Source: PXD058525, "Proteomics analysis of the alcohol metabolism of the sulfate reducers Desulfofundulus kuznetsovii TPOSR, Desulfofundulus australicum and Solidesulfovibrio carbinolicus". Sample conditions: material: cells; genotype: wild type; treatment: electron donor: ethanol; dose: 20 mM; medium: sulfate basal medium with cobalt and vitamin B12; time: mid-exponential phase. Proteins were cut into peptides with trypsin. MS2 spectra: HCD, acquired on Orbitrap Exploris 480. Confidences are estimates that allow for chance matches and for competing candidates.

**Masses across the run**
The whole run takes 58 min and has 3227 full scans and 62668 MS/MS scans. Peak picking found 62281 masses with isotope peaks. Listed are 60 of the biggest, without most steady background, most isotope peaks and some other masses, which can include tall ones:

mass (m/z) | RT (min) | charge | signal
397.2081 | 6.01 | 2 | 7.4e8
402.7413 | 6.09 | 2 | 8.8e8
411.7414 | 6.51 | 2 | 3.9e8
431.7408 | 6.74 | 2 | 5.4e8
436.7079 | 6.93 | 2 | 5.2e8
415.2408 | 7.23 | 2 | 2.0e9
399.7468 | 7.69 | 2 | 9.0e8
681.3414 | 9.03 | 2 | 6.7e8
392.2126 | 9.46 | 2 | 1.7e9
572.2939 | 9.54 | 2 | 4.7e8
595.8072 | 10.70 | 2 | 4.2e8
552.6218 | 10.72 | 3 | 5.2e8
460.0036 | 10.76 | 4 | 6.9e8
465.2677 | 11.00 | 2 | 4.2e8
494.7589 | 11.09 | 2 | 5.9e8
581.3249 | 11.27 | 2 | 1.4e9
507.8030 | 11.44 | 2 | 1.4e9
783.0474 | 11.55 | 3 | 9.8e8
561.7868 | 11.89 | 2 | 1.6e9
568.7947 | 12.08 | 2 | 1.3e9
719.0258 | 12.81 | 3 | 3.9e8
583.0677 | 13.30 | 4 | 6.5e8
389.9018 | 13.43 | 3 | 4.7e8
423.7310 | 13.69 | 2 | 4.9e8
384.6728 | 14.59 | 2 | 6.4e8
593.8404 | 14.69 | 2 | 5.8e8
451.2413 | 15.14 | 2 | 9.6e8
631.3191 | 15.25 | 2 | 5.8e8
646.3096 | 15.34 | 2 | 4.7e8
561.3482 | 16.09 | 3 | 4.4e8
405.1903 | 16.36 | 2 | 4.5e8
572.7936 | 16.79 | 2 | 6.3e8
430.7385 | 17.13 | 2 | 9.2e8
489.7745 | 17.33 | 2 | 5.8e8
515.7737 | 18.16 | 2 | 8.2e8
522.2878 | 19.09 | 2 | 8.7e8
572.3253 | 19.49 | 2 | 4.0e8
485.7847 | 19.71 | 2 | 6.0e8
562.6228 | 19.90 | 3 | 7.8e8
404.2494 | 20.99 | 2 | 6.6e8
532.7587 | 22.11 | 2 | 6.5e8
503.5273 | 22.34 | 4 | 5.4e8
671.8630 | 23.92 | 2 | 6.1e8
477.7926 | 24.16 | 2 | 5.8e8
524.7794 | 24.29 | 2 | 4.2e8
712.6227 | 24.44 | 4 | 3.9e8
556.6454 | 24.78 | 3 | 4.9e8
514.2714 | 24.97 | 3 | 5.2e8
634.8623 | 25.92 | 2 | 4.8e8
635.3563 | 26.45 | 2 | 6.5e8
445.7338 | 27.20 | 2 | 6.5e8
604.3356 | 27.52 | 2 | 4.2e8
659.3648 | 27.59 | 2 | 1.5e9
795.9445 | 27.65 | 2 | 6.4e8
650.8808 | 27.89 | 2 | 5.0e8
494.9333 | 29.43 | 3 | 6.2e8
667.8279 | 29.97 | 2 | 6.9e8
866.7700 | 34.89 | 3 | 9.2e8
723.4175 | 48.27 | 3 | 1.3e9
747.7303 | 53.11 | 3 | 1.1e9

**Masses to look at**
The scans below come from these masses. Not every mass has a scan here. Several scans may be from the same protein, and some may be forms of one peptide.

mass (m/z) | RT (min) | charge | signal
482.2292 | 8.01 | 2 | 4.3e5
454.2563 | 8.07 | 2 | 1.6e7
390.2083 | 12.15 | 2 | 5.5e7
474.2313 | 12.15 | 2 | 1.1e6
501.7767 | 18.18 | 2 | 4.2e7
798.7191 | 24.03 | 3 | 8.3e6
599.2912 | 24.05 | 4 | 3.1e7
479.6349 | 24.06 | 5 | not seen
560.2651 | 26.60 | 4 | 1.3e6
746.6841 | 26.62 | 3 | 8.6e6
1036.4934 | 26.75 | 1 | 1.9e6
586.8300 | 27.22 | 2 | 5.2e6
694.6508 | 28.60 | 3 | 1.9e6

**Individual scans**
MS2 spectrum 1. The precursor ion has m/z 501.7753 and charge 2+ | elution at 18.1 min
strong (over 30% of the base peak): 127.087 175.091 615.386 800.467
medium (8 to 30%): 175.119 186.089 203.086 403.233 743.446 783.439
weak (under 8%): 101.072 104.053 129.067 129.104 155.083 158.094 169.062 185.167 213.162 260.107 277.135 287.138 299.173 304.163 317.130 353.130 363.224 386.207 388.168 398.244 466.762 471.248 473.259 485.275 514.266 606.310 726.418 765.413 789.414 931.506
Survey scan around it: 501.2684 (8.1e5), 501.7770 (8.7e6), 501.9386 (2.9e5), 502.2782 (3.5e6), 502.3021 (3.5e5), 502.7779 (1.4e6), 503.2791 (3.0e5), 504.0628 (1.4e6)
Plausible peptides:
- AMGQLVVER: 99%
Protein: 3-isopropylmalate dehydrogenase (leuB, A0A4P6HS71, Solidesulfovibrio carbinolicus)
Identified fragments: 101.072 (Imm-Q), 104.053 (Imm-M), 158.094 (y1-NH3), 175.091 (a2), 175.119 (y1), 185.167 (internal LV-CO), 186.089 (internal GQ), 203.086 (b2), 213.162 (internal LV), 260.107 (b3), 287.138 (y2-NH3), 299.173 (internal GQL), 304.163 (y2), 317.130 (internal MGQ), 363.224 (y6-H2O(2+)), 386.207 (y3-NH3), 388.168 (b4), 398.244 (internal GQLV), 403.233 (y3), 485.275 (y4-NH3), 615.386 (y5), 726.418 (y6-NH3), 743.446 (y6), 783.439 (y7-NH3), 800.467 (y7), 931.506 (y8)

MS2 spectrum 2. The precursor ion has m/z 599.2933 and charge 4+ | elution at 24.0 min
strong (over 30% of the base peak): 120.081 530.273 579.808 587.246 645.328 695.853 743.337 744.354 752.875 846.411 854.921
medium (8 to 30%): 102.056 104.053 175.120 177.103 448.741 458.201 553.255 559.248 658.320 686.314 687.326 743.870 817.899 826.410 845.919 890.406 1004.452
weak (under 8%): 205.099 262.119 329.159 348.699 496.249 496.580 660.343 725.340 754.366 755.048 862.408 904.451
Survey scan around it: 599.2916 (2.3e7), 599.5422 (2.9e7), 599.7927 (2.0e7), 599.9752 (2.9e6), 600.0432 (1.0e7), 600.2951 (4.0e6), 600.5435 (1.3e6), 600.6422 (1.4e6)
Plausible peptides:
- RGDEEVGFNTMVYAEHEVRR: 99%
Protein: 3-isopropylmalate dehydrogenase (leuB, A0A4P6HS71, Solidesulfovibrio carbinolicus)
Identified fragments: 102.056 (Imm-E), 104.053 (Imm-M), 120.081 (Imm-F), 175.120 (y1), 177.103 (internal GF-CO), 205.099 (internal GF), 262.119 (internal FN), 329.159 (b3), 348.699 (y5(2+)), 448.741 (y7(2+)), 458.201 (b4), 530.273 (y8(2+)), 553.255 (b10(2+)), 559.248 (a5), 579.808 (y9(2+)), 587.246 (b5), 645.328 (y10(2+)), 658.320 (a6), 686.314 (b6), 695.853 (y11(2+)), 743.337 (b7), 743.870 (y12-H2O(2+)), 744.354 (y12-NH3(2+)), 752.875 (y12(2+)), 817.899 (y13-NH3(2+)), 826.410 (y13(2+)), 845.919 (y14-H2O(2+)), 846.411 (y14-NH3(2+)), 854.921 (y14(2+)), 862.408 (a8), 890.406 (b8), 904.451 (y15(2+)), 1004.452 (b9)

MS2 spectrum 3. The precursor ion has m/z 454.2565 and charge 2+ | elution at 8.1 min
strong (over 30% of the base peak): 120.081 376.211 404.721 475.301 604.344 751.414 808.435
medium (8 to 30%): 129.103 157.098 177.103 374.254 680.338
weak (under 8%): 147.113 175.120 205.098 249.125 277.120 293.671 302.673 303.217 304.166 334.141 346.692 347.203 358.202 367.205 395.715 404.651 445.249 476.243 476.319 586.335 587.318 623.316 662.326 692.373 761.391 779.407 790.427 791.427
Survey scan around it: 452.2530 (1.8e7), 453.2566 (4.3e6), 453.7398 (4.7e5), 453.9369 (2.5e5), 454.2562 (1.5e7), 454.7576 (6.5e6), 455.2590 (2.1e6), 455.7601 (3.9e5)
Plausible peptides:
- VGFETARK: 99%
Protein: 3-isopropylmalate dehydrogenase (leuB, A0A4P6HS71, Solidesulfovibrio carbinolicus)
Identified fragments: 120.081 (Imm-F), 129.103 (a2), 147.113 (y1), 157.098 (b2), 177.103 (internal GF-CO), 205.098 (internal GF), 249.125 (internal FE-CO), 277.120 (internal FE), 293.671 (y5-H2O(2+)), 302.673 (y5(2+)), 303.217 (y2), 304.166 (b3), 334.141 (internal GFE), 367.205 (y6-H2O(2+)), 374.254 (y3), 376.211 (y6(2+)), 395.715 (y7-H2O(2+)), 404.721 (y7(2+)), 445.249 (p-H2O(2+)), 475.301 (y4), 586.335 (y5-H2O), 587.318 (y5-NH3), 604.344 (y5), 751.414 (y6), 761.391 (b7), 790.427 (y7-H2O), 808.435 (y7)

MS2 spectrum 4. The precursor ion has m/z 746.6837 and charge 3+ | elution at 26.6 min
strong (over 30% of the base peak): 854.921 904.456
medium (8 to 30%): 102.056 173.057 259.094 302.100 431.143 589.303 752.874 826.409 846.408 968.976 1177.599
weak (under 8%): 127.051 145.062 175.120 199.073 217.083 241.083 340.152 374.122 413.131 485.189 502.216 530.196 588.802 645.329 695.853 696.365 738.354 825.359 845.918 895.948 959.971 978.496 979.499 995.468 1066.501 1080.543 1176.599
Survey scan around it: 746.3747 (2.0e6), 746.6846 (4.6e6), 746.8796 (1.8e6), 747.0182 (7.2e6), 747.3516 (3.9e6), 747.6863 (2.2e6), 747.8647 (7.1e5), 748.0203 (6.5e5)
Relative to scan 2, the neutral mass is about 156.11 Da lighter. Recurring here: that scan's y1, y10(2+), y11(2+), y12(2+), y13(2+), y14(2+) and y15(2+).
Plausible peptides:
- GDEEVGFNTMVYAEHEVRR: 99%
Protein: 3-isopropylmalate dehydrogenase (leuB, A0A4P6HS71, Solidesulfovibrio carbinolicus)
Identified fragments: 102.056 (Imm-E), 145.062 (a2), 173.057 (b2), 175.120 (y1), 241.083 (internal EE-H2O), 259.094 (internal EE), 302.100 (b3), 374.122 (internal DEE), 413.131 (b4-H2O), 431.143 (b4), 645.329 (y10(2+)), 695.853 (y11(2+)), 752.874 (y12(2+)), 826.409 (y13(2+)), 845.918 (y14-H2O(2+)), 846.408 (y14-NH3(2+)), 854.921 (y14(2+)), 895.948 (y15-NH3(2+)), 904.456 (y15(2+)), 959.971 (y16-H2O(2+)), 968.976 (y16(2+))

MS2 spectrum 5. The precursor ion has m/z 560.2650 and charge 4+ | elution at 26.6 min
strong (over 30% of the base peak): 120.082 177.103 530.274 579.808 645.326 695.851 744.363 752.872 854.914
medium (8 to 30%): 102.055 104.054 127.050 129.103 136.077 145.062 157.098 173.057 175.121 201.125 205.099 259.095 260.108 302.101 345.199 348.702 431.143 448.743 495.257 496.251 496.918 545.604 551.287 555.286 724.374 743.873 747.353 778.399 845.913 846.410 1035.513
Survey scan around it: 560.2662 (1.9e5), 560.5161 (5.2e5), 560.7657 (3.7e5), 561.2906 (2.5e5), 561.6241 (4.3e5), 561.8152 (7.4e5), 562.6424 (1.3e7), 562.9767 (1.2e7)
The same neutral mass as scan 4, at another charge and at about the same time. Shared peaks include that scan's b2, b3, b4, y1, y10(2+), y11(2+), y12(2+) and y14(2+).
Plausible peptides:
- GDEEVGFNTMVYAEHEVRR: 99%
Protein: 3-isopropylmalate dehydrogenase (leuB, A0A4P6HS71, Solidesulfovibrio carbinolicus)
Identified fragments: 102.055 (Imm-E), 104.054 (Imm-M), 120.082 (Imm-F), 129.103 (internal VG-CO), 136.077 (Imm-Y), 145.062 (a2), 157.098 (internal VG), 173.057 (b2), 175.121 (y1), 177.103 (internal GF-CO), 205.099 (internal GF), 259.095 (internal EE), 302.101 (b3), 348.702 (y5(2+)), 431.143 (b4), 448.743 (y7(2+)), 530.274 (y8(2+)), 579.808 (y9(2+)), 645.326 (y10(2+)), 695.851 (y11(2+)), 743.873 (y12-H2O(2+)), 744.363 (y12-NH3(2+)), 752.872 (y12(2+)), 845.913 (y14-H2O(2+)), 846.410 (y14-NH3(2+)), 854.914 (y14(2+))

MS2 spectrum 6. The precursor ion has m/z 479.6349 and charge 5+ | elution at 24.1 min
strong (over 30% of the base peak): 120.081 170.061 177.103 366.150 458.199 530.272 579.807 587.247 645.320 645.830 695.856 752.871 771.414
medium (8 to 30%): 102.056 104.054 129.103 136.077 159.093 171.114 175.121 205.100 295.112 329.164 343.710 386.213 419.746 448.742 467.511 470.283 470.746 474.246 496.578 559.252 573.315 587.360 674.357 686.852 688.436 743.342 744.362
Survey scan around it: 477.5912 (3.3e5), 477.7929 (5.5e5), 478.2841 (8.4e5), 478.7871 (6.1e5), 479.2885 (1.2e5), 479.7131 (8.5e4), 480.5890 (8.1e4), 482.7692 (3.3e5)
The same neutral mass as scan 2, at another charge and at about the same time. Recurring here: that scan's b7, y1, y7(2+), y8(2+), y9(2+), y10(2+), y11(2+) and y12(2+).
Plausible peptides:
- RGDEEVGFNTMVYAEHEVRR: 99%
Protein: 3-isopropylmalate dehydrogenase (leuB, A0A4P6HS71, Solidesulfovibrio carbinolicus)
Identified fragments: 102.056 (Imm-E), 104.054 (Imm-M), 120.081 (Imm-F), 136.077 (Imm-Y), 175.121 (y1), 177.103 (internal GF-CO), 205.100 (internal GF), 329.164 (b3), 448.742 (y7(2+)), 458.199 (b4), 530.272 (y8(2+)), 559.252 (a5), 579.807 (y9(2+)), 587.247 (b5), 645.320 (y10(2+)), 686.852 (y11-H2O(2+)), 695.856 (y11(2+)), 743.342 (b7), 744.362 (y12-NH3(2+)), 752.871 (y12(2+))

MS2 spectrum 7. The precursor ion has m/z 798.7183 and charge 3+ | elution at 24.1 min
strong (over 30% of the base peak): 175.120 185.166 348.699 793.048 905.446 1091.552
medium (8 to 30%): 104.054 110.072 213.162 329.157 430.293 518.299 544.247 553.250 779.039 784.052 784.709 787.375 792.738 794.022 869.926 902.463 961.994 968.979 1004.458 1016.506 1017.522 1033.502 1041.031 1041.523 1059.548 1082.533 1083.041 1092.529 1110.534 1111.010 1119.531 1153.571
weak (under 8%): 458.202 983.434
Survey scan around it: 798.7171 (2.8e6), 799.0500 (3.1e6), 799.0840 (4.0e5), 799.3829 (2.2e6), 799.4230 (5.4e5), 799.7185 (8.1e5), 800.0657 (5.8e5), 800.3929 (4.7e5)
The same neutral mass as scan 6, in a different charge state and at about the same time. Recurring here: scan 6's b3, b4 and y1.
Plausible peptides:
- RGDEEVGFNTMVYAEHEVRR: 90%
Protein: 3-isopropylmalate dehydrogenase (leuB, A0A4P6HS71, Solidesulfovibrio carbinolicus)
Identified fragments: 104.054 (Imm-M), 110.072 (Imm-H), 175.120 (y1), 329.157 (b3), 348.699 (y5(2+)), 430.293 (y3), 458.202 (b4), 544.247 (b10-H2O(2+)), 553.250 (b10(2+)), 793.048 (p-NH3(3+)), 968.979 (y16(2+)), 1004.458 (b9), 1033.502 (y17(2+)), 1041.523 (y8-H2O), 1059.548 (y8), 1110.534 (b19(2+)), 1111.010 (y19-NH3(2+)), 1119.531 (y19(2+))
Probably mixed in: VLTGTIATNQELHNPATDTLER/3 at m/z 798.75, with 213.162 (b2), 518.299 (y4), 902.463 (y8), 1016.506 (y9), 1153.571 (y10)

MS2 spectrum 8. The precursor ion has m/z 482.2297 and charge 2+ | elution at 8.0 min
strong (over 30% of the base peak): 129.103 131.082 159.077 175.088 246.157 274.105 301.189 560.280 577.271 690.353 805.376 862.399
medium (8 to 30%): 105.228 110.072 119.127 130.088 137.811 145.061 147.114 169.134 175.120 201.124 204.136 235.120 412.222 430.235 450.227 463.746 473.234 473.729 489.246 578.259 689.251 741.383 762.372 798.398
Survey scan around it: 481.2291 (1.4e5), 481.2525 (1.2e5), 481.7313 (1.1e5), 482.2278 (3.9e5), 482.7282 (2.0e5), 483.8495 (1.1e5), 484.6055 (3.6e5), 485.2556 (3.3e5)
Plausible peptides:
- TGDIM(ox)EPGK: 99%
Protein: 3-isopropylmalate dehydrogenase (leuB, A0A4P6HS71, Solidesulfovibrio carbinolicus)
Identified fragments: 129.103 (y1-H2O), 130.088 (y1-NH3), 131.082 (a2), 147.114 (y1), 159.077 (b2), 204.136 (y2), 274.105 (b3), 301.189 (y3), 412.222 (y4-H2O), 430.235 (y4), 450.227 (p-CH4SO(2+)), 577.271 (y5), 690.353 (y6), 741.383 (y7-CH4SO), 805.376 (y7), 862.399 (y8)

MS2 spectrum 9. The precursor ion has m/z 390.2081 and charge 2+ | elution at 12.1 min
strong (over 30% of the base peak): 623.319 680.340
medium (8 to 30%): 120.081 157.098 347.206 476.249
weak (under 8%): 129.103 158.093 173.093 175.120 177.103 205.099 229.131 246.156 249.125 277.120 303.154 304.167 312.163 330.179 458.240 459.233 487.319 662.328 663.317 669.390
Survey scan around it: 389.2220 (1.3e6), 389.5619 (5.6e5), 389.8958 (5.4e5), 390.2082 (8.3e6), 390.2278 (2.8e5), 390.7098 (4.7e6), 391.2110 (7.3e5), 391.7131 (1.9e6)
Relative to scan 3, this peptide measures about 128.10 Da lighter. The peaks in common include that scan's b2 and b3. Shifted by that mass: that scan's y2 to 175.120 (y1 here), y3 to 246.156 (y2 here), y4 to 347.206 (y3 here), y5 to 476.249 (y4 here), y6 to 623.319 (y5 here).
Plausible peptides:
- VGFETAR: 99%
Protein: 3-isopropylmalate dehydrogenase (leuB, A0A4P6HS71, Solidesulfovibrio carbinolicus)
Identified fragments: 120.081 (Imm-F), 129.103 (a2), 157.098 (b2), 158.093 (y1-NH3), 173.093 (internal TA), 175.120 (y1), 177.103 (internal GF-CO), 205.099 (internal GF), 229.131 (y2-NH3), 246.156 (y2), 249.125 (internal FE-CO), 277.120 (internal FE), 303.154 (y5-H2O(2+)), 304.167 (b3), 312.163 (y5(2+)), 330.179 (y3-NH3), 347.206 (y3), 458.240 (y4-H2O), 476.249 (y4), 623.319 (y5), 662.328 (y6-H2O), 663.317 (y6-NH3), 680.340 (y6)

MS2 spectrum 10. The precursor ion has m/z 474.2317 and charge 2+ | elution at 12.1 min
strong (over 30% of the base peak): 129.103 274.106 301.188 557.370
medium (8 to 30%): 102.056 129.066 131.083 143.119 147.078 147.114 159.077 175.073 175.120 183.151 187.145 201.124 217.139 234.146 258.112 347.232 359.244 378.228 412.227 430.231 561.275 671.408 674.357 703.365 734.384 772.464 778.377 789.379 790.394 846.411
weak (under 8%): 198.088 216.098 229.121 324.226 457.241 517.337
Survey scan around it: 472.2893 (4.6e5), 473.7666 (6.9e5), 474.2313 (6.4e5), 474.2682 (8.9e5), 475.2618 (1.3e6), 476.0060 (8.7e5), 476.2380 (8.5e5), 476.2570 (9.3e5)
Against scan 8, this peptide measures about 16.00 Da lighter. Recurring here: scan 8's b2, b3, y1, y3 and y4. Moved by the same mass: scan 8's y5 to 561.275, y6 to 674.357, y7 to 789.379, y8 to 846.411.
Plausible peptides:
- TGDIMEPGK: 99%
Protein: 3-isopropylmalate dehydrogenase (leuB, A0A4P6HS71, Solidesulfovibrio carbinolicus)
Identified fragments: 102.056 (Imm-E), 129.103 (y1-H2O), 131.083 (a2), 147.114 (y1), 159.077 (b2), 201.124 (internal DI-CO), 229.121 (internal DI), 274.106 (b3), 301.188 (y3), 412.227 (y4-H2O), 430.231 (y4), 561.275 (y5), 674.357 (y6), 789.379 (y7), 846.411 (y8)

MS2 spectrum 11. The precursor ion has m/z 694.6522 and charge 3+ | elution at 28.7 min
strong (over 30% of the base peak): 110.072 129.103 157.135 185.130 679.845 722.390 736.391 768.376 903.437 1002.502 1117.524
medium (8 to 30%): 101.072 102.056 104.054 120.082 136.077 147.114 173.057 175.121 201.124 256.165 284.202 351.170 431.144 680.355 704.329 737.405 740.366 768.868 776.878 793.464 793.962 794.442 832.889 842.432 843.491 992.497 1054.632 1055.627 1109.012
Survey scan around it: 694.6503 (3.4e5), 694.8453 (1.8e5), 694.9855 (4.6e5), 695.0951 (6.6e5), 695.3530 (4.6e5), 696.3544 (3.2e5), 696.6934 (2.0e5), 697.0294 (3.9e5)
Compared with scan 4, the neutral mass is about 156.09 Da lighter. Recurring here: that scan's b2, b4 and y1. Shifted by that mass, divided by the ion's charge: scan 4's y14(2+) to 776.878 (y13(2+) here).
Plausible peptides:
- GDEEVGFNTMVYAEHEVR: 90%
Protein: 3-isopropylmalate dehydrogenase (leuB, A0A4P6HS71, Solidesulfovibrio carbinolicus)
Identified fragments: 102.056 (Imm-E), 104.054 (Imm-M), 110.072 (Imm-H), 120.082 (Imm-F), 136.077 (Imm-Y), 173.057 (b2), 175.121 (y1), 431.144 (b4), 740.366 (y6), 776.878 (y13(2+)), 903.437 (y7), 1002.502 (y8)

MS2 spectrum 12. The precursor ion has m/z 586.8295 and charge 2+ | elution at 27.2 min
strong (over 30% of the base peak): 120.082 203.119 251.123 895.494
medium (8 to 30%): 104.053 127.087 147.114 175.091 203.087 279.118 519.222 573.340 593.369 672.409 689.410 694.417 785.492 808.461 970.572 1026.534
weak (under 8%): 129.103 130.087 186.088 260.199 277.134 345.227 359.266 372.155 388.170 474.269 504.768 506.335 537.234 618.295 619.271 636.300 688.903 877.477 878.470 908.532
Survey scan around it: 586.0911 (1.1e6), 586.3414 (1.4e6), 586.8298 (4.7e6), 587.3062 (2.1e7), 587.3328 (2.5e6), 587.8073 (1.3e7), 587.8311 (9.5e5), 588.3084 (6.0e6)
Relative to scan 1, this peptide measures about 170.11 Da heavier. Shared peaks include scan 1's b2 and b4. Shifted by that mass: scan 1's y1 to 345.227 (y3 here), y2 to 474.269 (y4 here), y3 to 573.340 (y5 here), y5 to 785.492 (y7 here), y7 to 970.572 (y9 here).
Plausible peptides:
- AMGQLVVERLG: 99%
Protein: 3-isopropylmalate dehydrogenase (leuB, A0A4P6HS71, Solidesulfovibrio carbinolicus)
Identified fragments: 104.053 (Imm-M), 175.091 (a2), 203.087 (b2), 345.227 (y3), 388.170 (b4), 474.269 (y4), 573.340 (y5), 672.409 (y6), 785.492 (y7), 970.572 (y9)
Probably mixed in: FMSNTSFVLK/2 at m/z 587.30, with 147.114 (y1), 260.199 (y2), 279.118 (b2), 359.266 (y3), 506.335 (y4), 593.369 (y5), 694.417 (y6), 808.461 (y7), 895.494 (y8), 1026.534 (y9)

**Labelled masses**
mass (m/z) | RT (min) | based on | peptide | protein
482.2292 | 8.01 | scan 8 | TGDIM(ox)EPGK | leuB
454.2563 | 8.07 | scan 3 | VGFETARK | leuB
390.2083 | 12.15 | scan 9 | VGFETAR | leuB
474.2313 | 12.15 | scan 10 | TGDIMEPGK | leuB
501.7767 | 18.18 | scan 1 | AMGQLVVER | leuB
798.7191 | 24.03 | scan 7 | RGDEEVGFNTMVYAEHEVRR | leuB
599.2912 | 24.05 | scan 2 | RGDEEVGFNTMVYAEHEVRR | leuB
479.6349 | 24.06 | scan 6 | RGDEEVGFNTMVYAEHEVRR | leuB
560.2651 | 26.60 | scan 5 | GDEEVGFNTMVYAEHEVRR | leuB
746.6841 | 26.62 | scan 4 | GDEEVGFNTMVYAEHEVRR | leuB
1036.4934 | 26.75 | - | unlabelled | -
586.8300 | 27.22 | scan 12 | AMGQLVVERLG | leuB
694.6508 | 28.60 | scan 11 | GDEEVGFNTMVYAEHEVR | leuB

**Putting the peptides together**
- Scans 1, 2, 3, 4, 5, 6, 7, 8, 9, 10, 11 and 12: 8 peptides of 3-isopropylmalate dehydrogenase (leuB, A0A4P6HS71, Solidesulfovibrio carbinolicus). These scans cover residues 152-171, 175-182, 333-341 and 348-358 of its 358 residues.